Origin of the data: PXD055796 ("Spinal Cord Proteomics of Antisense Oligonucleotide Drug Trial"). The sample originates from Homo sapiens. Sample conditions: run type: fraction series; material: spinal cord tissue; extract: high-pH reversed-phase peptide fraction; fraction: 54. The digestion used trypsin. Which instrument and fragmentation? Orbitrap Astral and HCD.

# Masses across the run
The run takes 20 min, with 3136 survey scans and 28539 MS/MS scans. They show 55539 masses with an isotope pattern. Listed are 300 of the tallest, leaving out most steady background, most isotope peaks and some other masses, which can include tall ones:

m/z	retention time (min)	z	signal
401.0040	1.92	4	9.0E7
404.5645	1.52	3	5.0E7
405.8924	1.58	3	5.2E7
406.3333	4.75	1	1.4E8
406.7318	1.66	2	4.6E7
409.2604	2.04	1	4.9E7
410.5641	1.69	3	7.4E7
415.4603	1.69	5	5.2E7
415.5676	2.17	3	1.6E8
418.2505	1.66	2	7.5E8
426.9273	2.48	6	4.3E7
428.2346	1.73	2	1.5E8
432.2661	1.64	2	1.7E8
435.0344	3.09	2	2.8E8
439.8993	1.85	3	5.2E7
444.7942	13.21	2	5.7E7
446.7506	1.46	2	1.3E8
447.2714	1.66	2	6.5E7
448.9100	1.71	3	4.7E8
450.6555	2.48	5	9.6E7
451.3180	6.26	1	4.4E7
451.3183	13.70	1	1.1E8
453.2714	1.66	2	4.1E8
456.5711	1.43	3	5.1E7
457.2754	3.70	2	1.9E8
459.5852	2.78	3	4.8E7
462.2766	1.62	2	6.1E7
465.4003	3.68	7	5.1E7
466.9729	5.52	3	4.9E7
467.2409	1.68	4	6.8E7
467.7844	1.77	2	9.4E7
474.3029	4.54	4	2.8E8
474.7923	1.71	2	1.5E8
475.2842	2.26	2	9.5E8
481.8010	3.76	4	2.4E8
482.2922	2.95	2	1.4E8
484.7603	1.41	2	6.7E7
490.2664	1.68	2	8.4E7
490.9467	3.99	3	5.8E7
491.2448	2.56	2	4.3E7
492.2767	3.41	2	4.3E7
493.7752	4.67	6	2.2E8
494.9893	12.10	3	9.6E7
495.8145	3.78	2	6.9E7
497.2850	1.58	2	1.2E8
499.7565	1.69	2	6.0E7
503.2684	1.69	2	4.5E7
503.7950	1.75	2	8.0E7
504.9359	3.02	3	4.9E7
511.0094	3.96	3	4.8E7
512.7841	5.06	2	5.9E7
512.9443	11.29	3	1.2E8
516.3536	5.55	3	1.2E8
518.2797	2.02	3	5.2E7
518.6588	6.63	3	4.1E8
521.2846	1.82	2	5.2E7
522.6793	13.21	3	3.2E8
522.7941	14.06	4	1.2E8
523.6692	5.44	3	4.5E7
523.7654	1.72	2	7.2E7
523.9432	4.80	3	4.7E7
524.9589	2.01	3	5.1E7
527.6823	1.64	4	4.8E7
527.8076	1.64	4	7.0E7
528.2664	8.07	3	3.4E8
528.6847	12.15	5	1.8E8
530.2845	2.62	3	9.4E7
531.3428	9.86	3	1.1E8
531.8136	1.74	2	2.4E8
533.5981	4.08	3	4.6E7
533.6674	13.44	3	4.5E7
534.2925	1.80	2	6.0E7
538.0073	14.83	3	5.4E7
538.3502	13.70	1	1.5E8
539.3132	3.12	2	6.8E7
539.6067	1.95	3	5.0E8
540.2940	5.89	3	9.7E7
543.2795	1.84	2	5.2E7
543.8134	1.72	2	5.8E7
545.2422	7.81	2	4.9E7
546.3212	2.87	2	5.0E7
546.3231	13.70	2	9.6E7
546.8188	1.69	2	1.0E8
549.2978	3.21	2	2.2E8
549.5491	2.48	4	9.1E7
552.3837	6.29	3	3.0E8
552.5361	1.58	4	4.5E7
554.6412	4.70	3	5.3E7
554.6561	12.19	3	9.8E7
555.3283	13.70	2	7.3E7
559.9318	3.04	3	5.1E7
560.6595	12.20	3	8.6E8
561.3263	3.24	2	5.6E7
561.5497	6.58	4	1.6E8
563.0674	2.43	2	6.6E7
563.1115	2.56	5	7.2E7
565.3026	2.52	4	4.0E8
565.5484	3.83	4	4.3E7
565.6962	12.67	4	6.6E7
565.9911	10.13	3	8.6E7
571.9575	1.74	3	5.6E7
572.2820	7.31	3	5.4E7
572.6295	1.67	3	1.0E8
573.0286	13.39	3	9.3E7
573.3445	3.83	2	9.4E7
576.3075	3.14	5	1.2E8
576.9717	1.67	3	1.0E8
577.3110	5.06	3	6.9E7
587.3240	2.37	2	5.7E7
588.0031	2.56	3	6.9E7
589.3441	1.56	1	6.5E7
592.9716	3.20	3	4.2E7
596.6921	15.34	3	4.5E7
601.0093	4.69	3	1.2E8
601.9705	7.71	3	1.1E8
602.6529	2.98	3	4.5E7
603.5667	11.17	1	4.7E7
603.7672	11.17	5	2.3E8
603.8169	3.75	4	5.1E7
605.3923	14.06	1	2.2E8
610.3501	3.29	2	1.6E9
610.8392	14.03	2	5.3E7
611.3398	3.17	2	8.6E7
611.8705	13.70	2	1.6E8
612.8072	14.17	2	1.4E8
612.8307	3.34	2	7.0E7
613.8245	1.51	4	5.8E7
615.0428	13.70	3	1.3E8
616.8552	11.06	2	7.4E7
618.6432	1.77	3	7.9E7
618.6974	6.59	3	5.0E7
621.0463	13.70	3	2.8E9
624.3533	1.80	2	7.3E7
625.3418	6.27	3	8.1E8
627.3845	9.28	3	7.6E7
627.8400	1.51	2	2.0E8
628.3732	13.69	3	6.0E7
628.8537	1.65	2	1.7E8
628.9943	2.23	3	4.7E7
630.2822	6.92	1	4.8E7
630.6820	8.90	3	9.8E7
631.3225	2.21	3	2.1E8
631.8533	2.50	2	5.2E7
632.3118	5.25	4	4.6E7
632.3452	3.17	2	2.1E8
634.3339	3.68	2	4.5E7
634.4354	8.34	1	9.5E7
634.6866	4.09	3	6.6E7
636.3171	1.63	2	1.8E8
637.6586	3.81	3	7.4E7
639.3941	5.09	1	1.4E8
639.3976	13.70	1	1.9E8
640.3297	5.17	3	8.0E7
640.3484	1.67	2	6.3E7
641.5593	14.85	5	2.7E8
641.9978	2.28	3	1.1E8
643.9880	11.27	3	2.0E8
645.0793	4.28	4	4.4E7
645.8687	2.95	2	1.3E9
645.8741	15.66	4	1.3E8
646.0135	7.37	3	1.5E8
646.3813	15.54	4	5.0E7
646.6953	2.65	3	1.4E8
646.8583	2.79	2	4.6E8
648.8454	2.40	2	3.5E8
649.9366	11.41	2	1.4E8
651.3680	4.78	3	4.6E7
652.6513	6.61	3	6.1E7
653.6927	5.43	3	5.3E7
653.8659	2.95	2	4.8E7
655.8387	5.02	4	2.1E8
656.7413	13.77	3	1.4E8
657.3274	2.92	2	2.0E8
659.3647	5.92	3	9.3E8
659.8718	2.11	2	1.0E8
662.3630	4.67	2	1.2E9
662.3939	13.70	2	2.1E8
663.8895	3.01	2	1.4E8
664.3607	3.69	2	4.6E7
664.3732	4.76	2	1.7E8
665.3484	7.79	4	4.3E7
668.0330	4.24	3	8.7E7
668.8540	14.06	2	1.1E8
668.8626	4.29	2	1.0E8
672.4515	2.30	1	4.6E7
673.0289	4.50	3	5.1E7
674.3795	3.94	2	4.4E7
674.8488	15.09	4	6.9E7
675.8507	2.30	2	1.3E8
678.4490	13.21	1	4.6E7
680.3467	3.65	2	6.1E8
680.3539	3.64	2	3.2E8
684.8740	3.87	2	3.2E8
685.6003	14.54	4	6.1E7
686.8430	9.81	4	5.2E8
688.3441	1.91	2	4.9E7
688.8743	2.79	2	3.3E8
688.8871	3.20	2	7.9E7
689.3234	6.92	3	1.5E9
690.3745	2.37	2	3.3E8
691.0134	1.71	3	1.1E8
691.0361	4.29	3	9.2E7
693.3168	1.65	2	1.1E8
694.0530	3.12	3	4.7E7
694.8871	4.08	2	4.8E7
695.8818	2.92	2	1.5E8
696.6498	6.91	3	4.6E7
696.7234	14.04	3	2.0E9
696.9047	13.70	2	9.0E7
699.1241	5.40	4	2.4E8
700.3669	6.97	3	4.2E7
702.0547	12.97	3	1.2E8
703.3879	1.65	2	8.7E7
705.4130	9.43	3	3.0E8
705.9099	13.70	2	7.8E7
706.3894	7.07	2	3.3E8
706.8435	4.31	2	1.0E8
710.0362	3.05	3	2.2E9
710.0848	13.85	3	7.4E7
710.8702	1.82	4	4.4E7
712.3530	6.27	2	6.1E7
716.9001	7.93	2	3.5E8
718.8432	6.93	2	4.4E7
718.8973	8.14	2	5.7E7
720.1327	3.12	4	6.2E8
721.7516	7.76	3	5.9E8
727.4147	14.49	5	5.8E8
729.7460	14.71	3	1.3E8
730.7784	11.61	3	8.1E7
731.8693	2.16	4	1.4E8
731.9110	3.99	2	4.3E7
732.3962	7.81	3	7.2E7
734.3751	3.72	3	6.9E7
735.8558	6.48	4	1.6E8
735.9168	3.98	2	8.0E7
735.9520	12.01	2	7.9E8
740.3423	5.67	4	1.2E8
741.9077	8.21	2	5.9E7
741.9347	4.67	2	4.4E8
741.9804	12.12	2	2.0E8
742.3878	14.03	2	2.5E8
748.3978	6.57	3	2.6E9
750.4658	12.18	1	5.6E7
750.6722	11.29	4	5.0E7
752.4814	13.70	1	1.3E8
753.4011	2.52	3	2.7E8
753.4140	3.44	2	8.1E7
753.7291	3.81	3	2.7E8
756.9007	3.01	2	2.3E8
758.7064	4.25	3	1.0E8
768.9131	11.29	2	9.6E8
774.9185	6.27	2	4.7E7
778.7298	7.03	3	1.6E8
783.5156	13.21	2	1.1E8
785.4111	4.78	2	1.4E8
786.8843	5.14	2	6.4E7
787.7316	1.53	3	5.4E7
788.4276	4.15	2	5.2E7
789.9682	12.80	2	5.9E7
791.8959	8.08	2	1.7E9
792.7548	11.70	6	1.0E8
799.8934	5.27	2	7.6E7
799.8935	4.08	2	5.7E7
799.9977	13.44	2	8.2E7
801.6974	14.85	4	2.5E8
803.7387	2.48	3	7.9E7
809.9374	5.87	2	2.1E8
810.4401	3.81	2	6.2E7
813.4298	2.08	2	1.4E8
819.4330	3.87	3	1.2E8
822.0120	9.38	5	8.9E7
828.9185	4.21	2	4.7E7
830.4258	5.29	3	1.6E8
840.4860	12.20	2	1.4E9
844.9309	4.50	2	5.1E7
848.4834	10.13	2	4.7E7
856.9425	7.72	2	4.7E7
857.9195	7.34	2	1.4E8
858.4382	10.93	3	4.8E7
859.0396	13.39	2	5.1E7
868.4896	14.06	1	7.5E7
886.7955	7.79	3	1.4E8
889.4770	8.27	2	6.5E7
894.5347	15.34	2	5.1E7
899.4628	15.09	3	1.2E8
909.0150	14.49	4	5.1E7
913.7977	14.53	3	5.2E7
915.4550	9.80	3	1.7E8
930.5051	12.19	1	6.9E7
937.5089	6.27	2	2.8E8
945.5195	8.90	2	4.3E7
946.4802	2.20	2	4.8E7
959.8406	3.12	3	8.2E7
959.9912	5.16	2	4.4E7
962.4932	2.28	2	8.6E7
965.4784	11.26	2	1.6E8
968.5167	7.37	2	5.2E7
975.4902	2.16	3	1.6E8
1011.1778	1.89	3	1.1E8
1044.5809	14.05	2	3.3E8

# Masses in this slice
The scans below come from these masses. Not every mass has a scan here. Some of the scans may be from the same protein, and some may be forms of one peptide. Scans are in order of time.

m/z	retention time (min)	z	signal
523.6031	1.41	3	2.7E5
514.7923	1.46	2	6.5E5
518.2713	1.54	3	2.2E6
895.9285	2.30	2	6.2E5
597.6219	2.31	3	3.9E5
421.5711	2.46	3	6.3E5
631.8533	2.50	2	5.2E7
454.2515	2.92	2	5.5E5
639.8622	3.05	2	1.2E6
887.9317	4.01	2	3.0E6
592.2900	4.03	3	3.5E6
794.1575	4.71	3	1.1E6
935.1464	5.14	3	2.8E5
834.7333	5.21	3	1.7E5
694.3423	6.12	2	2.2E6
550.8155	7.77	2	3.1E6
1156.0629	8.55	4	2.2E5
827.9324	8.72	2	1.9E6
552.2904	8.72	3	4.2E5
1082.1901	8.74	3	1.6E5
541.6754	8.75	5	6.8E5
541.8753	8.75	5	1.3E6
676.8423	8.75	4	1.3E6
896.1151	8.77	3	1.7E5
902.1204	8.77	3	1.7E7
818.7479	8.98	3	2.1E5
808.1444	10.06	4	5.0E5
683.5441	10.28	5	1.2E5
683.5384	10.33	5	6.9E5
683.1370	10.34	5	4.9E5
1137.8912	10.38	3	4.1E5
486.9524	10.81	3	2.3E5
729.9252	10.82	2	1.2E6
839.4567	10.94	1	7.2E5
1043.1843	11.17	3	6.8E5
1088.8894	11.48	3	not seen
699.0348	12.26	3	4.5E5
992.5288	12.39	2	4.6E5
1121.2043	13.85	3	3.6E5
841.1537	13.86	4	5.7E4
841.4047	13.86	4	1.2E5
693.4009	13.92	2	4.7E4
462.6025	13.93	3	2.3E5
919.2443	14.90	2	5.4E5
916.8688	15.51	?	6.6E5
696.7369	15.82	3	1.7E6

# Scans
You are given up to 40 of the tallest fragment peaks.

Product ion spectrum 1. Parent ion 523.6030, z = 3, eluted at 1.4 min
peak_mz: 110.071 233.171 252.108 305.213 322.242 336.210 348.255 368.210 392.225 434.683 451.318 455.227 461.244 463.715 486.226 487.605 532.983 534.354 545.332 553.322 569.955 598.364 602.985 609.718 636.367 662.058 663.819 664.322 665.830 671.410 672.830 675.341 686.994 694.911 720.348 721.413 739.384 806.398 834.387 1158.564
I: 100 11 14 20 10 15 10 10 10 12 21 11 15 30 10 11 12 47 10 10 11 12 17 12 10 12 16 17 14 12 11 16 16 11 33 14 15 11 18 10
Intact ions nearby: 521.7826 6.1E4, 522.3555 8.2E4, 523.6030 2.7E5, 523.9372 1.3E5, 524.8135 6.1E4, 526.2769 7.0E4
Best candidate: [TMTpro]-DEGNNHM[Oxidation]K[TMTpro]
Match confidence: 98%
From: Small glutamine-rich tetratricopeptide repeat-containing protein beta (SGTB, Q96EQ0)
Annotated peaks: [(110.071, "Imm-H"), (305.213, "whole tag"), (336.210, "y3-CH4SO++"), (368.210, "y3++"), (451.318, "y1"), (486.226, "b6++"), (534.354, "y2-CH4SO"), (671.410, "y3-CH4SO"), (720.348, "b4"), (806.398, "a5"), (834.387, "b5")]

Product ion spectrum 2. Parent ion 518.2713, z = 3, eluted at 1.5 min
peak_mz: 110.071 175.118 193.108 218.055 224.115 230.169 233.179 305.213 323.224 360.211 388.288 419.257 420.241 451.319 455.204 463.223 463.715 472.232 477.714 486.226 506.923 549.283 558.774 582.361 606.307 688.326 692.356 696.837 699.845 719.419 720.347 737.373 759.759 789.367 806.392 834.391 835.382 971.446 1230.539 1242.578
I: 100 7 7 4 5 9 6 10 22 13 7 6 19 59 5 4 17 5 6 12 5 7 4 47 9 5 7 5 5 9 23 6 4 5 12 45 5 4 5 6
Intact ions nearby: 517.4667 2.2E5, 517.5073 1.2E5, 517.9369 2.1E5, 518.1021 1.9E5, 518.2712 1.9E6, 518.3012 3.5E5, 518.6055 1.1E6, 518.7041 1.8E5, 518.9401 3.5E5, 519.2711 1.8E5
Against scan 1, this peptide measures about 16.00 Da lighter. The peaks in common include that scan's b4, b5, b6++ and y1. Shifted by that mass, divided by the ion's charge: scan 1's y3++ to 360.211.
Best candidate: [TMTpro]-DEGNNHMK[TMTpro]
Match confidence: 99%
From: Small glutamine-rich tetratricopeptide repeat-containing protein beta (SGTB, Q96EQ0)
Annotated peaks: [(110.071, "Imm-H"), (305.213, "whole tag"), (360.211, "y3++"), (420.241, "b1"), (451.319, "y1"), (477.714, "b6-NH3++"), (486.226, "b6++"), (549.283, "b2"), (558.774, "y7-NH3++"), (582.361, "y2"), (606.307, "b3"), (692.356, "a4"), (719.419, "y3"), (720.347, "b4"), (806.392, "a5"), (834.391, "b5"), (971.446, "b6")]

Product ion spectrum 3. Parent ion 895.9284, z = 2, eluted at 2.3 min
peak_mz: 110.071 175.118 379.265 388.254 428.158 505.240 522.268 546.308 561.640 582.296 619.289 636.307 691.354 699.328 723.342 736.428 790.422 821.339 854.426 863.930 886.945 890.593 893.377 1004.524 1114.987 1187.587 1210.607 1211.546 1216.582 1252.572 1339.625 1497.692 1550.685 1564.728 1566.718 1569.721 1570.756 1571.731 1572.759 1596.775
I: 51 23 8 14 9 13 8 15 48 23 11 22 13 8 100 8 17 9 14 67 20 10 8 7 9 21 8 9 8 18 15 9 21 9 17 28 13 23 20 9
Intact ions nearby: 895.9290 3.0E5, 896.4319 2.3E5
Best candidate: [TMTpro]-M[Oxidation]SSEVVDSNPYSR
Match confidence: 99%
From: Ubiquitin-like modifier-activating enzyme 5 (UBA5, Q9GZZ9)
Annotated peaks: [(175.118, "y1"), (505.240, "y4-NH3"), (522.268, "y4"), (619.289, "y5-NH3"), (636.307, "y5"), (691.354, "b4-CH4SO"), (723.342, "y6"), (790.422, "b5-CH4SO"), (821.339, "y7-NH3"), (854.426, "b5"), (863.930, "precursor-CH4SO++"), (1004.524, "b7-CH4SO"), (1252.572, "y11"), (1339.625, "y12")]

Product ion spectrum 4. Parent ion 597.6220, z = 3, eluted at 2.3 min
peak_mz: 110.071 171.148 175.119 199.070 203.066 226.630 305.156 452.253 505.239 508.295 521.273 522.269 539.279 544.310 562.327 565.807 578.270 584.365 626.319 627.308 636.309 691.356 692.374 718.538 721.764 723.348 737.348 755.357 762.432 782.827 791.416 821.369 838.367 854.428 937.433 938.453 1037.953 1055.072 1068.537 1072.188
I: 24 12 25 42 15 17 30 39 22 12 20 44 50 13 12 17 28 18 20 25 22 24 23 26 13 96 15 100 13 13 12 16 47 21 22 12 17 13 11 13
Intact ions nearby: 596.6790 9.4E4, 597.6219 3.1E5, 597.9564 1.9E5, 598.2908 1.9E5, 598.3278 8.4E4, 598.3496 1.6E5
The same neutral mass as scan 3, in a different charge state and at about the same time. The peaks in common include that scan's b5, y1, y4, y5 and y6.
Best candidate: [TMTpro]-M[Oxidation]SSEVVDSNPYSR
Match confidence: 99%
From: Ubiquitin-like modifier-activating enzyme 5 (UBA5, Q9GZZ9)
Annotated peaks: [(175.119, "y1"), (203.066, "int. DS"), (452.253, "b1"), (505.239, "y4-NH3"), (521.273, "b2-H2O"), (522.269, "y4"), (539.279, "b2"), (626.319, "b3"), (636.309, "y5"), (691.356, "b4-CH4SO"), (723.348, "y6"), (737.348, "b4-H2O"), (755.357, "b4"), (838.367, "y7"), (854.428, "b5"), (937.433, "y8"), (1068.537, "b7")]

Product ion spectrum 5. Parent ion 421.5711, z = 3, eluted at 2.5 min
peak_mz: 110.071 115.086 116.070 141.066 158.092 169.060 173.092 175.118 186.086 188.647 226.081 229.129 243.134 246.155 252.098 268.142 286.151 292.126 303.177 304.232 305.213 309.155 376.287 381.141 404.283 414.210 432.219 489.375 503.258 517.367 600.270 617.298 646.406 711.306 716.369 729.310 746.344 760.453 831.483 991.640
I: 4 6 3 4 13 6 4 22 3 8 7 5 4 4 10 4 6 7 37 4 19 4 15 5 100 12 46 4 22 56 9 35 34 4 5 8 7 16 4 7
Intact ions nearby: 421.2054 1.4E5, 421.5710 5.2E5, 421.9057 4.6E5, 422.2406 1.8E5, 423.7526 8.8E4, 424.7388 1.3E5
Best candidate: [TMTpro]-VLENAEGAR
Match confidence: 99%
From: Stress-70 protein, mitochondrial (HSPA9, P38646)
Annotated peaks: [(158.092, "y1-NH3"), (175.118, "y1"), (186.086, "int. NA"), (229.129, "y2-NH3"), (243.134, "int. LE"), (246.155, "y2"), (286.151, "y3-NH3"), (303.177, "y3"), (305.213, "whole tag"), (309.155, "y6++"), (376.287, "a1"), (404.283, "b1"), (414.210, "y4-H2O"), (432.219, "y4"), (489.375, "a2"), (503.258, "y5"), (517.367, "b2"), (600.270, "y6-NH3"), (617.298, "y6"), (646.406, "b3"), (729.310, "y7-NH3"), (746.344, "y7"), (760.453, "b4"), (831.483, "b5")]

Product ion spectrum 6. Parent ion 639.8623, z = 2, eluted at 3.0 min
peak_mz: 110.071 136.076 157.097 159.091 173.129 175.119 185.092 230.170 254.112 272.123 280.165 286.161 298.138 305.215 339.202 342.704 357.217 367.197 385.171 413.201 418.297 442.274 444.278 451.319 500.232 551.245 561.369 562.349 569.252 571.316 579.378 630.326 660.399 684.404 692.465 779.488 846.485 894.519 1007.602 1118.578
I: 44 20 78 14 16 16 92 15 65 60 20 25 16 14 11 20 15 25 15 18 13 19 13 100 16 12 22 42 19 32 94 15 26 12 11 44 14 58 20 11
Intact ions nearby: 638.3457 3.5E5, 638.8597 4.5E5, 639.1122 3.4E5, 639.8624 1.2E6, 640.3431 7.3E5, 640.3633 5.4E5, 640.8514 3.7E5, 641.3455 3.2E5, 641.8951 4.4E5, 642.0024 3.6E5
Best candidate: SPSIDSIQK[TMTpro]
Match confidence: 99%
From: Catenin delta-2 (CTNND2, Q9UQB3) (or a close relative)
Annotated peaks: [(157.097, "a2"), (185.092, "b2"), (254.112, "b3-H2O"), (272.123, "b3"), (305.215, "whole tag"), (367.197, "b4-H2O"), (413.201, "int. PSID"), (451.319, "y1"), (500.232, "b5"), (561.369, "y2-H2O"), (562.349, "y2-NH3"), (569.252, "b6-H2O"), (579.378, "y2"), (692.465, "y3"), (779.488, "y4"), (894.519, "y5"), (1007.602, "y6")]

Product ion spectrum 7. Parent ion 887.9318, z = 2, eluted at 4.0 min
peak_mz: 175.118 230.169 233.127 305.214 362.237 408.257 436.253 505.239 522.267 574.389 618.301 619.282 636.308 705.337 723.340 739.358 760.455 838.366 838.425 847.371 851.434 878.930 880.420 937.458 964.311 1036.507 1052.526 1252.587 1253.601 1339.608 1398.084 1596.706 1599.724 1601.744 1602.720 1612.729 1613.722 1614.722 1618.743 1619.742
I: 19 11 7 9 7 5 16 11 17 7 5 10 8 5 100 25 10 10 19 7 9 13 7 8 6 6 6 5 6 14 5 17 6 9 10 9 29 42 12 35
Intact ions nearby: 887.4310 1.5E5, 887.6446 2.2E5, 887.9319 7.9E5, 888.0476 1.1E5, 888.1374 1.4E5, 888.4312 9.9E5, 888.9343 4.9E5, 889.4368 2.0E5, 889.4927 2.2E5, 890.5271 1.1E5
Compared with scan 3, the neutral mass is about 15.99 Da lighter. Shared peaks include that scan's y1, y4, y5, y6, y11 and y12. Shifted by that mass: scan 3's b5 to 838.425.
Best candidate: [TMTpro]-MSSEVVDSNPYSR
Match confidence: 99%
From: Ubiquitin-like modifier-activating enzyme 5 (UBA5, Q9GZZ9)
Annotated peaks: [(175.118, "y1"), (305.214, "whole tag"), (408.257, "a1"), (436.253, "b1"), (505.239, "y4-NH3"), (522.267, "y4"), (618.301, "y5-H2O"), (619.282, "y5-NH3"), (636.308, "y5"), (705.337, "y6-H2O"), (723.340, "y6"), (739.358, "b4"), (838.366, "y7"), (838.425, "b5"), (878.930, "precursor-H2O++"), (1036.507, "y9"), (1052.526, "b7"), (1252.587, "y11"), (1253.601, "b9"), (1339.608, "y12")]

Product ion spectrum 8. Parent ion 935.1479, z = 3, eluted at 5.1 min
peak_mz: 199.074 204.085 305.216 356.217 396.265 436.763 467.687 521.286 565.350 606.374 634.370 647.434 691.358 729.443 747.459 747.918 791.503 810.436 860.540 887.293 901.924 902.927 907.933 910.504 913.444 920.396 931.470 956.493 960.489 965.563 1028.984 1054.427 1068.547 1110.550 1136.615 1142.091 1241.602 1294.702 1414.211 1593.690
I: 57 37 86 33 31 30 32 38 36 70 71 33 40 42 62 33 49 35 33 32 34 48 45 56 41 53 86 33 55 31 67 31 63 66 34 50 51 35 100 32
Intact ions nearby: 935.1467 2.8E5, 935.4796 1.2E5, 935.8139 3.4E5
Best candidate: [TMTpro]-SELIIESC[Carbamidomethyl]DASSASEESPK[TMTpro]R
Match confidence: 90%
From: Reticulon-1 (RTN1, Q16799)
Annotated peaks: [(356.217, "int. ELI"), (521.286, "b2"), (606.374, "a3"), (634.370, "b3"), (691.358, "y10++"), (729.443, "b4-H2O"), (747.459, "b4"), (791.503, "y4"), (860.540, "b5"), (907.933, "y14++"), (1028.984, "y16++"), (1136.615, "y7"), (1142.091, "y18++"), (1294.702, "y9")]

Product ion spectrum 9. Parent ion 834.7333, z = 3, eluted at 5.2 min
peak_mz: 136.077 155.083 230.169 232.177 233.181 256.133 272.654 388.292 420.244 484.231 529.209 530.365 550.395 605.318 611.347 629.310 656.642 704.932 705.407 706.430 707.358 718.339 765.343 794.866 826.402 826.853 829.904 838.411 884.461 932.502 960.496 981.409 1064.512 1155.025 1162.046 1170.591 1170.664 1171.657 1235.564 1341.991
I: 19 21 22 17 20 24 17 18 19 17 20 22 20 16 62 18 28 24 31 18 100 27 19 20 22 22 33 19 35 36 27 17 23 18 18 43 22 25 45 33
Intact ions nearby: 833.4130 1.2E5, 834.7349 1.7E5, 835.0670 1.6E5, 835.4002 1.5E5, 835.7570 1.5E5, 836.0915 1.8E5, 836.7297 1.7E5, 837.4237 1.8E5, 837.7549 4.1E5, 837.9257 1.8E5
Best candidate: [TMTpro]-DGTEPGVC[Carbamidomethyl]DPGTGAC[Carbamidomethyl]LC[Carbamidomethyl]K[TMTpro]
Match confidence: 90%
From: Laminin subunit alpha-3 (LAMA3, Q16787)
Annotated peaks: [(420.244, "b1"), (529.209, "int. PGVC[Carbamidomethyl]D"), (611.347, "y2"), (707.358, "b4"), (884.461, "y4"), (932.502, "a7"), (960.496, "b7"), (1170.591, "y8"), (1235.564, "b9")]

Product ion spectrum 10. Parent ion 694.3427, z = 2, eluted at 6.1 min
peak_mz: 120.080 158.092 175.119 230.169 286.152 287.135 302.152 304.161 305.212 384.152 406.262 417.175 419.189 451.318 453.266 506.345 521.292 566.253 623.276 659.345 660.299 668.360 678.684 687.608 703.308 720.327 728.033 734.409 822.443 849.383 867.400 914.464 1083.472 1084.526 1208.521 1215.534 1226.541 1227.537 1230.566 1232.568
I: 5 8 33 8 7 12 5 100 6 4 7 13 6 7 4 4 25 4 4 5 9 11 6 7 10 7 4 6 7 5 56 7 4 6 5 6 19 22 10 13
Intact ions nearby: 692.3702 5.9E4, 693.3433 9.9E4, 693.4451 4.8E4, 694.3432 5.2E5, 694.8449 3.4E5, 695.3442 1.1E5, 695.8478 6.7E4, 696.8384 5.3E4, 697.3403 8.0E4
Best candidate: [TMTpro]-TDFPGFDER
Match confidence: 99%
From: Annexin A5 (ANXA5, P08758)
Annotated peaks: [(120.080, "Imm-F"), (158.092, "y1-NH3"), (175.119, "y1"), (286.152, "y2-H2O"), (287.135, "y2-NH3"), (302.152, "int. FPG"), (304.161, "y2"), (305.212, "whole tag"), (406.262, "b1"), (417.175, "int. DFPG"), (419.189, "y3"), (521.292, "b2"), (566.253, "y4"), (623.276, "y5"), (668.360, "b3"), (703.308, "y6-NH3"), (720.327, "y6"), (822.443, "b5"), (849.383, "y7-H2O"), (867.400, "y7"), (1084.526, "b7")]

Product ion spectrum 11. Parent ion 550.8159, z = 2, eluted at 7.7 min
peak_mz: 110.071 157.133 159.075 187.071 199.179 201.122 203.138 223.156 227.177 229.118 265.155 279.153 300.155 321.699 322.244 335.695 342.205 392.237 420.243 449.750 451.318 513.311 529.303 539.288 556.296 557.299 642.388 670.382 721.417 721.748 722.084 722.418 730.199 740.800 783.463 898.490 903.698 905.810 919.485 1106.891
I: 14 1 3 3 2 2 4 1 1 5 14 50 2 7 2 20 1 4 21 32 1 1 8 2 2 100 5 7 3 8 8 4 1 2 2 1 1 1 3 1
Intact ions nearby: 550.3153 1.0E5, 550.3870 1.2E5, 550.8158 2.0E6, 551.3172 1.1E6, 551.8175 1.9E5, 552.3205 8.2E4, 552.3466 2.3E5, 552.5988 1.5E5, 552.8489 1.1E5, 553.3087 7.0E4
Best candidate: [TMTpro]-DHILDAL
Match confidence: 95%
From: Dolichyl-diphosphooligosaccharide--protein glycosyltransferase subunit 1 (RPN1, P04843)
Annotated peaks: [(110.071, "Imm-H"), (159.075, "int. DA-CO"), (187.071, "int. DA"), (199.179, "int. IL-CO"), (201.122, "int. LD-CO"), (203.138, "y2"), (227.177, "int. IL"), (229.118, "int. LD"), (300.155, "y3-H2O"), (392.237, "b4++"), (420.243, "b1"), (449.750, "b5++"), (529.303, "a2"), (539.288, "b2-H2O"), (557.299, "b2"), (642.388, "a3"), (670.382, "b3"), (783.463, "b4"), (898.490, "b5")]

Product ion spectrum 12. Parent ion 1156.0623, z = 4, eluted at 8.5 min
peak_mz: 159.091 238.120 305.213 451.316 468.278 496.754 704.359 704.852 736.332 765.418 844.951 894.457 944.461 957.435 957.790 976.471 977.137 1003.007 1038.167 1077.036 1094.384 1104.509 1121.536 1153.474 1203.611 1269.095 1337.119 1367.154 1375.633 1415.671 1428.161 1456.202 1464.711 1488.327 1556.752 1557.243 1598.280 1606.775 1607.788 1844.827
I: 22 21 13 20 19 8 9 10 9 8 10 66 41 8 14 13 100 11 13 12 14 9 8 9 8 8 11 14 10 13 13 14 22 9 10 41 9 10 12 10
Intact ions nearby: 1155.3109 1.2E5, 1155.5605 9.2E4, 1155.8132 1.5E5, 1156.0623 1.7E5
Best candidate: [TMTpro]-YPAEEPASAWTPSPPPVTTSSSK[TMTpro]DEEEEEEEGDK[TMTpro] isolated at M+3
Match confidence: 90%
From: Sickle tail protein homolog (KIAA1217, Q5T5P2)
Annotated peaks: [(159.091, "Imm-W"), (305.213, "whole tag"), (451.316, "y1"), (468.278, "b1"), (496.754, "y6-H2O++"), (765.418, "b4"), (894.457, "b5"), (976.471, "y21+++"), (1121.536, "y7-H2O"), (1269.095, "y17++"), (1367.154, "y19++"), (1415.671, "y20++"), (1598.280, "y24-NH3++"), (1606.775, "y24++")]

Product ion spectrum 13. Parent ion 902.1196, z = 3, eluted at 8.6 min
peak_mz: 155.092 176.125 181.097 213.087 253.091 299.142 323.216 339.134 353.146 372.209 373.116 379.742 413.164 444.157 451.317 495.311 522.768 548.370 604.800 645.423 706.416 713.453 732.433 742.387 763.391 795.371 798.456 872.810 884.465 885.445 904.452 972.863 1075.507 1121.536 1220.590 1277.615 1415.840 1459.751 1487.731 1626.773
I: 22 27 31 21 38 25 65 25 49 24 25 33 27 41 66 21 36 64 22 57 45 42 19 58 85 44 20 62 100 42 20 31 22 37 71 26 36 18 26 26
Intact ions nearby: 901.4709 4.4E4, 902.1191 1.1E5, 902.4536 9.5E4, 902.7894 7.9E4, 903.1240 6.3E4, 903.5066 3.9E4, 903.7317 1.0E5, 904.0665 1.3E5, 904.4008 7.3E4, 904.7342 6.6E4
Best candidate: [TMTpro]-SQDQWDGVGPLPDC[Carbamidomethyl]AEPPK[TMTpro]
Match confidence: 90%
From: Catenin delta-2 (CTNND2, Q9UQB3)
Annotated peaks: [(323.216, "y3++"), (373.116, "int. PDC[Carbamidomethyl]"), (444.157, "int. PDC[Carbamidomethyl]A"), (451.317, "y1"), (548.370, "y2"), (645.423, "y3"), (763.391, "b4"), (1121.536, "b7"), (1220.590, "b8"), (1277.615, "b9"), (1459.751, "a11"), (1487.731, "b11")]

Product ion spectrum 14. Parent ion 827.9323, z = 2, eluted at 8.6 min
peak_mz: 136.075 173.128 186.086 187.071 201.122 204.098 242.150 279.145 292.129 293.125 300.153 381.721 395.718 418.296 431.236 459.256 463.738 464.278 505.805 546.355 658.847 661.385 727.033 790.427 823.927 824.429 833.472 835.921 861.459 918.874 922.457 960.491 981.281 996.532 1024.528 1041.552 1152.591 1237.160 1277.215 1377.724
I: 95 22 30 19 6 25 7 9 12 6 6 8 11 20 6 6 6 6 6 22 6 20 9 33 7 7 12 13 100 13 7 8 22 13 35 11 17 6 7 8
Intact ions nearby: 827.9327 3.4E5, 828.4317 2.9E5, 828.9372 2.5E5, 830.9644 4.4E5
Best candidate: [TMTpro]-LQDEAYQVSLQG
Match confidence: 99%
From: Dystrobrevin alpha (DTNA, Q9Y4J8)
Annotated peaks: [(136.075, "Imm-Y"), (173.128, "int. SL-CO"), (186.086, "y2-H2O"), (187.071, "y2-NH3"), (201.122, "int. SL"), (204.098, "y2"), (242.150, "int. LQ"), (292.129, "int. YQ"), (300.153, "y3-NH3"), (418.296, "b1"), (546.355, "b2"), (661.385, "b3"), (790.427, "b4"), (833.472, "a5"), (861.459, "b5"), (996.532, "a6"), (1024.528, "b6"), (1152.591, "b7")]

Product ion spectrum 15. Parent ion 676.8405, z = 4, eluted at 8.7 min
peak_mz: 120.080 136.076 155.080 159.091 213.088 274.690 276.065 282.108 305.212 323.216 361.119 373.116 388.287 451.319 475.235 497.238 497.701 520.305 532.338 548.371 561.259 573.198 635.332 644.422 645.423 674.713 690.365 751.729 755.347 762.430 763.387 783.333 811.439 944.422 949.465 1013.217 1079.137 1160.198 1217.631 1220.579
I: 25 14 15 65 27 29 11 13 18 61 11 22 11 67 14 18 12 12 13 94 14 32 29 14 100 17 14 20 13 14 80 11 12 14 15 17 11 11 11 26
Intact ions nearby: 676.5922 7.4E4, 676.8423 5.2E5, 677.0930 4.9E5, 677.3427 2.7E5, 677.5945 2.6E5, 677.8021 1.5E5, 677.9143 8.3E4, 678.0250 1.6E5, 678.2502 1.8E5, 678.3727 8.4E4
Same neutral mass as scan 13, in a different charge state and at about the same time. Shared peaks include that scan's b4, b8, y1, y2, y3 and y3++.
Best candidate: [TMTpro]-SQDQWDGVGPLPDC[Carbamidomethyl]AEPPK[TMTpro]
Match confidence: 99%
From: Catenin delta-2 (CTNND2, Q9UQB3)
Annotated peaks: [(155.080, "int. GP"), (159.091, "Imm-W"), (213.088, "int. PD"), (274.690, "y2++"), (276.065, "int. DC[Carbamidomethyl]"), (305.212, "whole tag"), (323.216, "y3++"), (361.119, "int. C[Carbamidomethyl]AE"), (373.116, "int. PDC[Carbamidomethyl]"), (451.319, "y1"), (520.305, "b2"), (548.371, "y2"), (573.198, "int. PDC[Carbamidomethyl]AE"), (635.332, "b3"), (645.423, "y3"), (763.387, "b4"), (949.465, "b5"), (1220.579, "b8")]

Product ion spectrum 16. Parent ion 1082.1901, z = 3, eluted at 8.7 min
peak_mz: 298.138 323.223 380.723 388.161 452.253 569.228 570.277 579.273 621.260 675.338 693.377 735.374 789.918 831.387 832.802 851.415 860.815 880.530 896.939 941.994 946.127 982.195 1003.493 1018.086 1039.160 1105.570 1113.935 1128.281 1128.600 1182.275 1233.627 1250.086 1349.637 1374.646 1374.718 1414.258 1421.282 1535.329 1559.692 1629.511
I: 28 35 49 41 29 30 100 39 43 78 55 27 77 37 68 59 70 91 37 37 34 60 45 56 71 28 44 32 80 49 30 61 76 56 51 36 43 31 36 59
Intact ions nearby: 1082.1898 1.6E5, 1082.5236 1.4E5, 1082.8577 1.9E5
Best candidate: [TMTpro]-M[Oxidation]SYEGPTAEVVEVSAGGDLSQAASPTGASR
Match confidence: 60%
From: Synemin (SYNM, O15061), if the peptide is right
Annotated peaks: [(452.253, "b1"), (675.338, "y7"), (831.387, "b4"), (1374.646, "y15")]

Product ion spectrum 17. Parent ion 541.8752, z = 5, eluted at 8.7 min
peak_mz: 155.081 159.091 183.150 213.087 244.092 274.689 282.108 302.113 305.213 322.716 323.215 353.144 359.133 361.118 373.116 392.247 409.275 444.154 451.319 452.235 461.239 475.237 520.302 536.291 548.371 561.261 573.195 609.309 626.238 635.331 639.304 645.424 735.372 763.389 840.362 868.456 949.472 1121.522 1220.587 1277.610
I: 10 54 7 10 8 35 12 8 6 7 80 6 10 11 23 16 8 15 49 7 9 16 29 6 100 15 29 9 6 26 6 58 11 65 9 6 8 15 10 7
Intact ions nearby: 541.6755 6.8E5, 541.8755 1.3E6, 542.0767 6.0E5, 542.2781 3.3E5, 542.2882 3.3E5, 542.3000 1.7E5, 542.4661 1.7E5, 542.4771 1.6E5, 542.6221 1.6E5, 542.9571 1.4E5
Best candidate: [TMTpro]-SQDQWDGVGPLPDC[Carbamidomethyl]AEPPK[TMTpro] isolated at M+1
Match confidence: 99%
From: Catenin delta-2 (CTNND2, Q9UQB3)
Annotated peaks: [(155.081, "int. GP"), (159.091, "Imm-W"), (213.087, "int. PD"), (244.092, "int. QD"), (274.689, "y2++"), (302.113, "int. WD"), (305.213, "whole tag"), (323.215, "y3++"), (359.133, "int. WDG"), (361.118, "int. C[Carbamidomethyl]AE"), (373.116, "int. PDC[Carbamidomethyl]"), (392.247, "b1"), (444.154, "int. PDC[Carbamidomethyl]A"), (451.319, "y1"), (520.302, "b2"), (548.371, "y2"), (573.195, "int. PDC[Carbamidomethyl]AE"), (609.309, "y8++"), (635.331, "b3"), (645.424, "y3"), (763.389, "b4"), (949.472, "b5"), (1121.522, "b7"), (1220.587, "b8"), (1277.610, "b9")]

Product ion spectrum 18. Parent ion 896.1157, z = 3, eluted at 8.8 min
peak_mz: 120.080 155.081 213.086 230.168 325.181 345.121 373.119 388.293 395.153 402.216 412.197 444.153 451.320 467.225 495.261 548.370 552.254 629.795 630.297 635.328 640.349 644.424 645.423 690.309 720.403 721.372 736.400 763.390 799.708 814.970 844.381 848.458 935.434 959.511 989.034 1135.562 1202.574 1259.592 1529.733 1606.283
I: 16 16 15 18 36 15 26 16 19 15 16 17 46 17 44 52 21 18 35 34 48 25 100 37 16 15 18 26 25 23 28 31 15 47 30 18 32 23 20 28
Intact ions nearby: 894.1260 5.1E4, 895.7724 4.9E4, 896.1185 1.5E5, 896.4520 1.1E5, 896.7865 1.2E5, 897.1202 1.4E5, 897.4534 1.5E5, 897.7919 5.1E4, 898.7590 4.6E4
Best candidate: [TMTpro]-SQDQWD[Dehydrated]GVGPLPDC[Carbamidomethyl]AEPPK[TMTpro]
Match confidence: 40%
From: Catenin delta-2 (CTNND2, Q9UQB3), if the peptide is right
Annotated peaks: [(373.119, "int. PDC[Carbamidomethyl]"), (444.153, "int. PDC[Carbamidomethyl]A"), (451.320, "y1"), (548.370, "y2"), (635.328, "b3"), (645.423, "y3"), (763.390, "b4"), (1202.574, "b8"), (1259.592, "b9")]

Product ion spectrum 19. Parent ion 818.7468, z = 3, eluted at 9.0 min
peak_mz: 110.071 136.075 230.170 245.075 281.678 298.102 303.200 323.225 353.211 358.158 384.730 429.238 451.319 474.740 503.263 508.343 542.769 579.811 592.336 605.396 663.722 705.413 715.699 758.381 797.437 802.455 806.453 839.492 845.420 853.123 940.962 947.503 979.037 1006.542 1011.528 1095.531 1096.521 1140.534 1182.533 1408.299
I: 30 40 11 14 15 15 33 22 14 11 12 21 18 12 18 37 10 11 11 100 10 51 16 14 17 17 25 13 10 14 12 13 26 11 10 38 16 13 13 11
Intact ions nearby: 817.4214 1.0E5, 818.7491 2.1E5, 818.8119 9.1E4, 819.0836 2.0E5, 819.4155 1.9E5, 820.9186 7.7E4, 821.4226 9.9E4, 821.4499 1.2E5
Best candidate: [TMTpro]-ESAITC[Carbamidomethyl]EYLDEAYPGK[TMTpro]
Match confidence: 99%
From: Glutathione S-transferase omega-1 (GSTO1, P78417)
Annotated peaks: [(136.075, "Imm-Y"), (245.075, "int. DE"), (303.200, "y3++"), (358.158, "int. LDE"), (384.730, "y4++"), (451.319, "y1"), (508.343, "y2"), (592.336, "b3"), (605.396, "y3"), (705.413, "b4"), (806.453, "b5"), (839.492, "y5"), (1095.531, "b7")]

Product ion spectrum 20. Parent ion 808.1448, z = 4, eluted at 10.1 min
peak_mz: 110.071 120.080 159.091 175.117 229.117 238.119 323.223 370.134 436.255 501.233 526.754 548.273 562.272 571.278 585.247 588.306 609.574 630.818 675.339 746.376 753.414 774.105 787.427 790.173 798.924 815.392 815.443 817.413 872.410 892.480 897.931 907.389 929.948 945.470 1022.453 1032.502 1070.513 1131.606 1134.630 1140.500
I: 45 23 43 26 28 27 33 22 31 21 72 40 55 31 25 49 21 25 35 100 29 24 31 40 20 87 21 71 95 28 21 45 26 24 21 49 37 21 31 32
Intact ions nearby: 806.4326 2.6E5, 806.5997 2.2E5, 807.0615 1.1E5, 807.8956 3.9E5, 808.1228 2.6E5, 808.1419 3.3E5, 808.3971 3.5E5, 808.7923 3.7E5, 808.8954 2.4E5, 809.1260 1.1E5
Best candidate: [TMTpro]-MSYEGPTAEVVEVSAGGDLSQAASPTGASR isolated at M+1
Match confidence: 90%
From: Synemin (SYNM, O15061)
Annotated peaks: [(175.117, "y1"), (229.117, "int. EV"), (436.255, "b1"), (571.278, "y6-NH3"), (588.306, "y6"), (675.339, "y7"), (746.376, "y8"), (815.392, "b4"), (817.413, "y9"), (872.410, "b5"), (945.470, "y10"), (1032.502, "y11"), (1070.513, "b7")]

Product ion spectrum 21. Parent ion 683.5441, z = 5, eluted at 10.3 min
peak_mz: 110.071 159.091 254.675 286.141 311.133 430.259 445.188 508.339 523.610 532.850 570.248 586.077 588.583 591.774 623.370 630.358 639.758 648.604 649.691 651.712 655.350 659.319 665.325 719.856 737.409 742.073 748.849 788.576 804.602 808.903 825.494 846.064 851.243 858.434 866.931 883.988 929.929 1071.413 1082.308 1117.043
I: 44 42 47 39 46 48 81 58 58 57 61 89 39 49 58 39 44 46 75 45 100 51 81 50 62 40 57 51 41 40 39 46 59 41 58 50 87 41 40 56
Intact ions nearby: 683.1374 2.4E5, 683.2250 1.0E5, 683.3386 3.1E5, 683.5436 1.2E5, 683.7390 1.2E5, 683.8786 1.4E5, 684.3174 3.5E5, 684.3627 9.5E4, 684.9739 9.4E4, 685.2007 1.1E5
Best candidate: no peptide assigned

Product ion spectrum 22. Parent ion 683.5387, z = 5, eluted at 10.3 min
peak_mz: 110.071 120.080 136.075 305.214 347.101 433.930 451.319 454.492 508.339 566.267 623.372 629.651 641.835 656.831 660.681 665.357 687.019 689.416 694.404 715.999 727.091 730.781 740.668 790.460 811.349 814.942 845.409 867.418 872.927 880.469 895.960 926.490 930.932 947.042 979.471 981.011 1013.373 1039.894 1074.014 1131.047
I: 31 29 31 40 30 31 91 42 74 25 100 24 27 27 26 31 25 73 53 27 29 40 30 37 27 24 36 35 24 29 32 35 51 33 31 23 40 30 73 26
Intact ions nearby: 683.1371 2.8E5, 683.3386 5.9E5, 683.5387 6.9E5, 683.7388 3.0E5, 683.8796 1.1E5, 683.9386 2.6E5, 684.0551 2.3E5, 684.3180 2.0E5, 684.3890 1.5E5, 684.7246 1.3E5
Best candidate: [TMTpro]-LAAETSQGQHMGTDELDGLLC[Carbamidomethyl]GEAN[Deamidated]GK[TMTpro] isolated at M+2
Match confidence: 60%
From: Catenin delta-2 (CTNND2, Q9UQB3), if the peptide is right
Annotated peaks: [(110.071, "Imm-H"), (305.214, "whole tag"), (347.101, "int. C[Carbamidomethyl]GE"), (451.319, "y1"), (508.339, "y2"), (623.372, "y3"), (689.416, "b4"), (694.404, "y4"), (790.460, "b5"), (880.469, "y6"), (930.932, "b15++")]

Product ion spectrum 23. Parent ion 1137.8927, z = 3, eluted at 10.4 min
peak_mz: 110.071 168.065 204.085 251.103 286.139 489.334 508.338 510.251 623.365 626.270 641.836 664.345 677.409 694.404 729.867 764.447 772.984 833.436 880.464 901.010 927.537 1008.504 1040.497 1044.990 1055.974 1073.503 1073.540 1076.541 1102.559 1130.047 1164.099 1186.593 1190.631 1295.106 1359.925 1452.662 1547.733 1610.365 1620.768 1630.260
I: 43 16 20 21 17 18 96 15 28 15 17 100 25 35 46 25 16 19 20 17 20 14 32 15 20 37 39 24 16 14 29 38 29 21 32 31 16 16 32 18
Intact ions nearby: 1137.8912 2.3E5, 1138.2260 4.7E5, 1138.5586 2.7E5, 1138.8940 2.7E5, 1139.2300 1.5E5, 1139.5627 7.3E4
Best candidate: [TMTpro]-LAAETSQGQHMGTDELDGLLC[Carbamidomethyl]GEAN[Deamidated]GK[TMTpro]
Match confidence: 99%
From: Catenin delta-2 (CTNND2, Q9UQB3)
Annotated peaks: [(110.071, "Imm-H"), (286.139, "int. LDG"), (489.334, "b2"), (508.338, "y2"), (623.365, "y3"), (664.345, "b10++"), (694.404, "y4"), (729.867, "b11++"), (880.464, "y6"), (1040.497, "y7"), (1044.990, "b17++"), (1073.503, "b18++"), (1130.047, "b19++"), (1186.593, "b20++"), (1190.631, "b9"), (1295.106, "b22++"), (1452.662, "b25++")]

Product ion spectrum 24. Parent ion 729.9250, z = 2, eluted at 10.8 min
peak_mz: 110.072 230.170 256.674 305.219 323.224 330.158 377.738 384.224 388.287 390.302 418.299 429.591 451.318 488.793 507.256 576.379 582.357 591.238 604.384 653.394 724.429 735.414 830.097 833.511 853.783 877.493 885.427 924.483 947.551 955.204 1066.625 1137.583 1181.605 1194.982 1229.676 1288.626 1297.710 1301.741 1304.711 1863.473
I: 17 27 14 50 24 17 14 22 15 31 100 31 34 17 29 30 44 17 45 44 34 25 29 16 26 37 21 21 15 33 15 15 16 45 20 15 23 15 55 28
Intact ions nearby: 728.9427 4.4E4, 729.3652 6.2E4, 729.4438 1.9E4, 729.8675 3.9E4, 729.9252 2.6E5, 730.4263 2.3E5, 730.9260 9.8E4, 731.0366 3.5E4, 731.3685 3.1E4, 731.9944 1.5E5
Best candidate: [TMTpro]-LWMAAMK[TMTpro]
Match confidence: 99%
From: Glutathione S-transferase omega-1 (GSTO1, P78417)
Annotated peaks: [(390.302, "a1"), (418.299, "b1"), (451.318, "y1"), (576.379, "a2"), (582.357, "y2"), (604.384, "b2"), (653.394, "y3"), (724.429, "y4"), (735.414, "b3"), (877.493, "b5")]

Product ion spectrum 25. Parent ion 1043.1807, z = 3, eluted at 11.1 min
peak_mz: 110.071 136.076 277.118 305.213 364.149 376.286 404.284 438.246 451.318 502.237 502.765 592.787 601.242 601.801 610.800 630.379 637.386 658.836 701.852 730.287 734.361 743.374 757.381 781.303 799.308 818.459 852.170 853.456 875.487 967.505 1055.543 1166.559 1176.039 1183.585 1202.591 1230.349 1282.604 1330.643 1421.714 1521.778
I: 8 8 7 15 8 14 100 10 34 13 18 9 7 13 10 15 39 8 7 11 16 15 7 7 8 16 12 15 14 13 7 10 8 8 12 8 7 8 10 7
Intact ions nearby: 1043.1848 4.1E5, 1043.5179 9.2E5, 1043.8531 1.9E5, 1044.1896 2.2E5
Best candidate: [TMTpro]-VPESTGEESLSTYIFESNSEGEK[TMTpro]
Match confidence: 99%
From: DCC-interacting protein 13-beta (APPL2, Q8NEU8)
Annotated peaks: [(136.076, "Imm-Y"), (277.118, "int. FE"), (305.213, "whole tag"), (364.149, "int. FES"), (376.286, "a1"), (404.284, "b1"), (451.318, "y1"), (630.379, "b3"), (637.386, "y3"), (818.459, "b5"), (853.456, "y5"), (875.487, "b6"), (967.505, "y6"), (1166.559, "y8-NH3"), (1183.585, "y8"), (1202.591, "b9-H2O"), (1330.643, "y9"), (1521.778, "b12")]

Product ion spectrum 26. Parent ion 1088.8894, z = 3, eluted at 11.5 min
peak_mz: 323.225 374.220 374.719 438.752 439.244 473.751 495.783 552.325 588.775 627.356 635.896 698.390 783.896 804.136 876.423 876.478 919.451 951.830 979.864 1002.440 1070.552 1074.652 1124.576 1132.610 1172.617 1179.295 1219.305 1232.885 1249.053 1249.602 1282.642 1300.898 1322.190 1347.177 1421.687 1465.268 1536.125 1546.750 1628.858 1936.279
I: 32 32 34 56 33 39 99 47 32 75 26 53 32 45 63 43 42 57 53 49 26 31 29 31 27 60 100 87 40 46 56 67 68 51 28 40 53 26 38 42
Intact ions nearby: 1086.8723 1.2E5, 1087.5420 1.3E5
Best candidate: [TMTpro]-VSQQELLSVDESVYTPDSDVAAPQINR
Match confidence: 60%
From: DCC-interacting protein 13-beta (APPL2, Q8NEU8), if the peptide is right
Annotated peaks: [(627.356, "y5"), (698.390, "y6"), (876.478, "b5"), (1070.552, "y10"), (1282.642, "y12"), (1546.750, "y14")]

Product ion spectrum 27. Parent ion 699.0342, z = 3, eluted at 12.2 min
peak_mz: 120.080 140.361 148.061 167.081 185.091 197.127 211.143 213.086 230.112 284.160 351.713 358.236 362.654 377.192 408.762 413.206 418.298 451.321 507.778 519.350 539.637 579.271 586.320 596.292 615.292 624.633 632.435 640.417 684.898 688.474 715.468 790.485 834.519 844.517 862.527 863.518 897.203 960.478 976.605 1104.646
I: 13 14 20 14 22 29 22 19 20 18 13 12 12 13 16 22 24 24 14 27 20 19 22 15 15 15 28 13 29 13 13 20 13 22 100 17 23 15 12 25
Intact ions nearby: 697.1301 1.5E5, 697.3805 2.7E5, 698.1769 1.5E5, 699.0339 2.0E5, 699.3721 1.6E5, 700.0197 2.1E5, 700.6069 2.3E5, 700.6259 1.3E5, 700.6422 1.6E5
Best candidate: [TMTpro]-ITLTEIEPSVETTTQE
Match confidence: 85%
From: Reticulon-1 (RTN1, Q16799)
Annotated peaks: [(148.061, "y1"), (413.206, "int. EPSV"), (418.298, "b1"), (519.350, "b2"), (579.271, "y5"), (632.435, "b3"), (715.468, "b4-H2O"), (844.517, "b5-H2O"), (862.527, "b5"), (1104.646, "b7")]

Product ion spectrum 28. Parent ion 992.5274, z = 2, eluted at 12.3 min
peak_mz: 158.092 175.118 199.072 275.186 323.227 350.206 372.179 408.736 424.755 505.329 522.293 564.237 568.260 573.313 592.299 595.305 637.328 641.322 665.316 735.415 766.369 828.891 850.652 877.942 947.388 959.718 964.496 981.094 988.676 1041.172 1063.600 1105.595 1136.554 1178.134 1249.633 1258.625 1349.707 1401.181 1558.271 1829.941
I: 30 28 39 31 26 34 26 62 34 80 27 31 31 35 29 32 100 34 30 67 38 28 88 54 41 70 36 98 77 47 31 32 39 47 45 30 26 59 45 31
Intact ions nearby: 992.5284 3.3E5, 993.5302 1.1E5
Best candidate: [TMTpro]-SLTELQELEAVYER
Match confidence: 99%
From: Conserved oligomeric Golgi complex subunit 4 (COG4, Q9H9E3)
Annotated peaks: [(158.092, "y1-NH3"), (175.118, "y1"), (505.329, "b2"), (637.328, "y5"), (735.415, "b4"), (766.369, "y6"), (1105.595, "b7"), (1136.554, "y9"), (1249.633, "y10")]

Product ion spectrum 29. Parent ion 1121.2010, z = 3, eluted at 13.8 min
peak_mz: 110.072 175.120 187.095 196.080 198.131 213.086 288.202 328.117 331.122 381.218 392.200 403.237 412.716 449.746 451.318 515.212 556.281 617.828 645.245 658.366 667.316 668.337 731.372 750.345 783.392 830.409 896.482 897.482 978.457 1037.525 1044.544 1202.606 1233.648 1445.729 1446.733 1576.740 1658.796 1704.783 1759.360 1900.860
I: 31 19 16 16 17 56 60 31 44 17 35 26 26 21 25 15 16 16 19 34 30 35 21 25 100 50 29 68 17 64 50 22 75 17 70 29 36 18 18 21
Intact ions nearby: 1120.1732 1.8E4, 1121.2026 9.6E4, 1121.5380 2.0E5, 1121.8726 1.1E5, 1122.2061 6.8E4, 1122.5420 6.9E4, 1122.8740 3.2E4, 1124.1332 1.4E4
Best candidate: [TMTpro]-SYNNIFTTSNEEPDPDPVQELTYDLR
Match confidence: 90%
From: WD repeat-containing protein 11 (WDR11, Q9BZH6)
Annotated peaks: [(175.120, "y1"), (288.202, "y2"), (328.117, "int. DPD"), (403.237, "y3"), (783.392, "b4"), (896.482, "b5"), (1037.525, "y8"), (1233.648, "y10"), (1445.729, "y12"), (1446.733, "b10"), (1704.783, "b12")]

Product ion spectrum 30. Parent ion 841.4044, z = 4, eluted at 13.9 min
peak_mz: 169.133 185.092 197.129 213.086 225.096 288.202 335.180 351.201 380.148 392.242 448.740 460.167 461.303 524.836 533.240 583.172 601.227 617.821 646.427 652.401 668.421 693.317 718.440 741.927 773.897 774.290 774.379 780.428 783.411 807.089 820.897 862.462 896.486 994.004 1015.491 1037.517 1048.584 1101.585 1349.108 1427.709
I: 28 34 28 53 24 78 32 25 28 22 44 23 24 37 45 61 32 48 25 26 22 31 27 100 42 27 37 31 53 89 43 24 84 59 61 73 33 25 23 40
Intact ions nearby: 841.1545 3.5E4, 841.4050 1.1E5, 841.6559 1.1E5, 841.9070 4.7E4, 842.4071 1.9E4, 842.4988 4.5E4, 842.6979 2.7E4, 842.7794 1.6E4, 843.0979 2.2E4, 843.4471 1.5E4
Best candidate: [TMTpro]-SYNNIFTTSNEEPDPDPVQELTYDLR isolated at M+1
Match confidence: 90%
From: WD repeat-containing protein 11 (WDR11, Q9BZH6)
Annotated peaks: [(288.202, "y2"), (380.148, "int. TYD"), (392.242, "b1"), (460.167, "int. SNEE"), (780.428, "y6"), (783.411, "b4"), (820.897, "y14-NH3++"), (896.486, "b5"), (1015.491, "y17++"), (1037.517, "y8"), (1427.709, "y12-H2O")]

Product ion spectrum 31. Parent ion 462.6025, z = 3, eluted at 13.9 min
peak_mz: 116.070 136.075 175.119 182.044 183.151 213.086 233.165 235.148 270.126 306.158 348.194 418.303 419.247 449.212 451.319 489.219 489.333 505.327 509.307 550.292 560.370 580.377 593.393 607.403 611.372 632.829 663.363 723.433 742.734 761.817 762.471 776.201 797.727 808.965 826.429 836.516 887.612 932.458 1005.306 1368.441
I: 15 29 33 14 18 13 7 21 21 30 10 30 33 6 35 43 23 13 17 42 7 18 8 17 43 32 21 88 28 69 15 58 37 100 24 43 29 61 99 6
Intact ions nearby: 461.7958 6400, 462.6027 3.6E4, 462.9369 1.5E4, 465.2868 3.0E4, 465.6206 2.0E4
Best candidate: [TMTpro]-LAAYLMLMR
Match confidence: 99%
From: Apolipoprotein B-100 (APOB, P04114)
Annotated peaks: [(136.075, "Imm-Y"), (175.119, "y1"), (306.158, "y2"), (419.247, "y3"), (489.333, "b2"), (560.370, "b3"), (663.363, "y5"), (723.433, "b4"), (826.429, "y6"), (836.516, "b5")]

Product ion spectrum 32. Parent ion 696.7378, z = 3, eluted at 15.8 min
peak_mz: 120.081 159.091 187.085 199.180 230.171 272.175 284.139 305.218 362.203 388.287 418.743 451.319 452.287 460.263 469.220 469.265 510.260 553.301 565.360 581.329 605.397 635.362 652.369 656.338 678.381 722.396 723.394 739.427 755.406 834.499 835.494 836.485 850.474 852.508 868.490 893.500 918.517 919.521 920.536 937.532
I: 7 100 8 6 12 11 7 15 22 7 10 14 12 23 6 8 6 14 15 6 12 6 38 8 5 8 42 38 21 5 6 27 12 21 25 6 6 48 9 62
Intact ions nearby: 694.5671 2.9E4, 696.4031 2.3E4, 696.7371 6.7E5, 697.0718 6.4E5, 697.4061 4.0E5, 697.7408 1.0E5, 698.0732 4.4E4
Best candidate: [TMTpro]-FEAALTWILSSNK[TMTpro]
Match confidence: 99%
From: LEM domain-containing protein 2 (LEMD2, Q8NC56)
Annotated peaks: [(120.081, "Imm-F"), (159.091, "Imm-W"), (451.319, "y1"), (452.287, "b1"), (565.360, "y2"), (581.329, "b2"), (635.362, "y3-NH3"), (652.369, "b3"), (722.396, "y4-NH3"), (723.394, "b4"), (739.427, "y4"), (834.499, "y5-H2O"), (835.494, "y5-NH3"), (836.485, "b5"), (852.508, "y5"), (919.521, "b6-H2O"), (937.532, "b6")]
Likely co-fragmented peptide: [TMTpro]-MYGVLPWNAFPGK[TMTpro], 3+, precursor 696.72. Ions: y3 605.397, b3 656.338, b4 755.406, b5 868.490

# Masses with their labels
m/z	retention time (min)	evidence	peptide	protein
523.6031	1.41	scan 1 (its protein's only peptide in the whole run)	[TMTpro]-DEGNNHM[Oxidation]K[TMTpro]	SGTB (rests on one peptide)
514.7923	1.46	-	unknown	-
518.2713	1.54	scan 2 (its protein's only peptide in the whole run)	[TMTpro]-DEGNNHMK[TMTpro]	SGTB (rests on one peptide)
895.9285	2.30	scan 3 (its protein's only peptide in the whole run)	[TMTpro]-M[Oxidation]SSEVVDSNPYSR	UBA5 (rests on one peptide)
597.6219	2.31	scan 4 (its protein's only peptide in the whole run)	[TMTpro]-M[Oxidation]SSEVVDSNPYSR	UBA5 (rests on one peptide)
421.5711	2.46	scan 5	[TMTpro]-VLENAEGAR	HSPA9
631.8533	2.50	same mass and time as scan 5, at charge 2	[TMTpro]-VLENAEGAR	HSPA9
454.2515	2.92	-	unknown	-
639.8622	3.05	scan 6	SPSIDSIQK[TMTpro]	CTNND2 (or a close relative)
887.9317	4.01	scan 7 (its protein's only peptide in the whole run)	[TMTpro]-MSSEVVDSNPYSR	UBA5 (rests on one peptide)
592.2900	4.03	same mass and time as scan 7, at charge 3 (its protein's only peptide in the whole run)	[TMTpro]-MSSEVVDSNPYSR	UBA5 (rests on one peptide)
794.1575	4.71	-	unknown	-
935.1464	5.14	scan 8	[TMTpro]-SELIIESC[Carbamidomethyl]DASSASEESPK[TMTpro]R	RTN1
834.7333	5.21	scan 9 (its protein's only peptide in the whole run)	[TMTpro]-DGTEPGVC[Carbamidomethyl]DPGTGAC[Carbamidomethyl]LC[Carbamidomethyl]K[TMTpro]	LAMA3 (rests on one peptide)
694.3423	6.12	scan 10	[TMTpro]-TDFPGFDER	ANXA5
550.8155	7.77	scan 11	[TMTpro]-DHILDAL	RPN1
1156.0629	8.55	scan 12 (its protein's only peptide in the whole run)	[TMTpro]-YPAEEPASAWTPSPPPVTTSSSK[TMTpro]DEEEEEEEGDK[TMTpro] isolated at M+3	KIAA1217 (rests on one peptide)
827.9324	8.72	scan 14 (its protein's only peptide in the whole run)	[TMTpro]-LQDEAYQVSLQG	DTNA (rests on one peptide)
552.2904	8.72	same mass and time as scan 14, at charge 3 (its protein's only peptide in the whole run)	[TMTpro]-LQDEAYQVSLQG	DTNA (rests on one peptide)
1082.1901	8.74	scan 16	[TMTpro]-M[Oxidation]SYEGPTAEVVEVSAGGDLSQAASPTGASR (uncertain)	SYNM, if the peptide is right
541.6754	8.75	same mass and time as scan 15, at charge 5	[TMTpro]-SQDQWDGVGPLPDC[Carbamidomethyl]AEPPK[TMTpro]	CTNND2
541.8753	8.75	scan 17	[TMTpro]-SQDQWDGVGPLPDC[Carbamidomethyl]AEPPK[TMTpro] isolated at M+1	CTNND2
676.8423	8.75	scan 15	[TMTpro]-SQDQWDGVGPLPDC[Carbamidomethyl]AEPPK[TMTpro]	CTNND2
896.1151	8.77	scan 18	[TMTpro]-SQDQWD[Dehydrated]GVGPLPDC[Carbamidomethyl]AEPPK[TMTpro] (only a guess)	CTNND2, if the peptide is right
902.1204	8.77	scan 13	[TMTpro]-SQDQWDGVGPLPDC[Carbamidomethyl]AEPPK[TMTpro]	CTNND2
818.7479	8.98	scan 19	[TMTpro]-ESAITC[Carbamidomethyl]EYLDEAYPGK[TMTpro]	GSTO1
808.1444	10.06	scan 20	[TMTpro]-MSYEGPTAEVVEVSAGGDLSQAASPTGASR isolated at M+1	SYNM
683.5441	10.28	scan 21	unknown	-
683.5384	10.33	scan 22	[TMTpro]-LAAETSQGQHMGTDELDGLLC[Carbamidomethyl]GEAN[Deamidated]GK[TMTpro] isolated at M+2 (uncertain)	CTNND2, if the peptide is right
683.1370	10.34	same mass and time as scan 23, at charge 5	[TMTpro]-LAAETSQGQHMGTDELDGLLC[Carbamidomethyl]GEAN[Deamidated]GK[TMTpro]	CTNND2
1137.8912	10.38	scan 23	[TMTpro]-LAAETSQGQHMGTDELDGLLC[Carbamidomethyl]GEAN[Deamidated]GK[TMTpro]	CTNND2
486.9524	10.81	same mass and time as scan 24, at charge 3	[TMTpro]-LWMAAMK[TMTpro]	GSTO1
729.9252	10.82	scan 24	[TMTpro]-LWMAAMK[TMTpro]	GSTO1
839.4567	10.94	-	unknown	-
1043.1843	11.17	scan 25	[TMTpro]-VPESTGEESLSTYIFESNSEGEK[TMTpro]	APPL2
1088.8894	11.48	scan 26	[TMTpro]-VSQQELLSVDESVYTPDSDVAAPQINR (uncertain)	APPL2, if the peptide is right
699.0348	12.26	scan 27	[TMTpro]-ITLTEIEPSVETTTQE	RTN1
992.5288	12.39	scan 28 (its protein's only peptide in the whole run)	[TMTpro]-SLTELQELEAVYER	COG4 (rests on one peptide)
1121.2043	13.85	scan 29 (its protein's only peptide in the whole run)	[TMTpro]-SYNNIFTTSNEEPDPDPVQELTYDLR	WDR11 (rests on one peptide)
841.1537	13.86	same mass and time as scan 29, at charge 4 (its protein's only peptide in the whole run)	[TMTpro]-SYNNIFTTSNEEPDPDPVQELTYDLR	WDR11 (rests on one peptide)
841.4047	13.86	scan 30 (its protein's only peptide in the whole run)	[TMTpro]-SYNNIFTTSNEEPDPDPVQELTYDLR isolated at M+1	WDR11 (rests on one peptide)
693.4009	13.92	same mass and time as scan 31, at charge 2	[TMTpro]-LAAYLMLMR	APOB
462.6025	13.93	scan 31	[TMTpro]-LAAYLMLMR	APOB
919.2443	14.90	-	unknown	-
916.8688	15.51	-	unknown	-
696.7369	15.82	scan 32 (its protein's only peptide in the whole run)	[TMTpro]-FEAALTWILSSNK[TMTpro]	LEMD2 (rests on one peptide)

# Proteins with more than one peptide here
- Scans 6, 13, 15, 17 and 23: 3 peptides of Catenin delta-2 (CTNND2, Q9UQB3). These scans cover residues 532-540, 775-801 and 818-836 of its 1225 residues. 1 of the peptides could also come from a close relative. Scans 18 and 22 may belong here too.
- Scans 8 and 27: 2 peptides of Reticulon-1 (RTN1, Q16799). These scans cover residues 283-298 and 464-483 of its 776 residues.
- Scans 19 and 24: 2 peptides of Glutathione S-transferase omega-1 (GSTO1, P78417). These scans cover residues 85-100 and 201-207 of its 241 residues.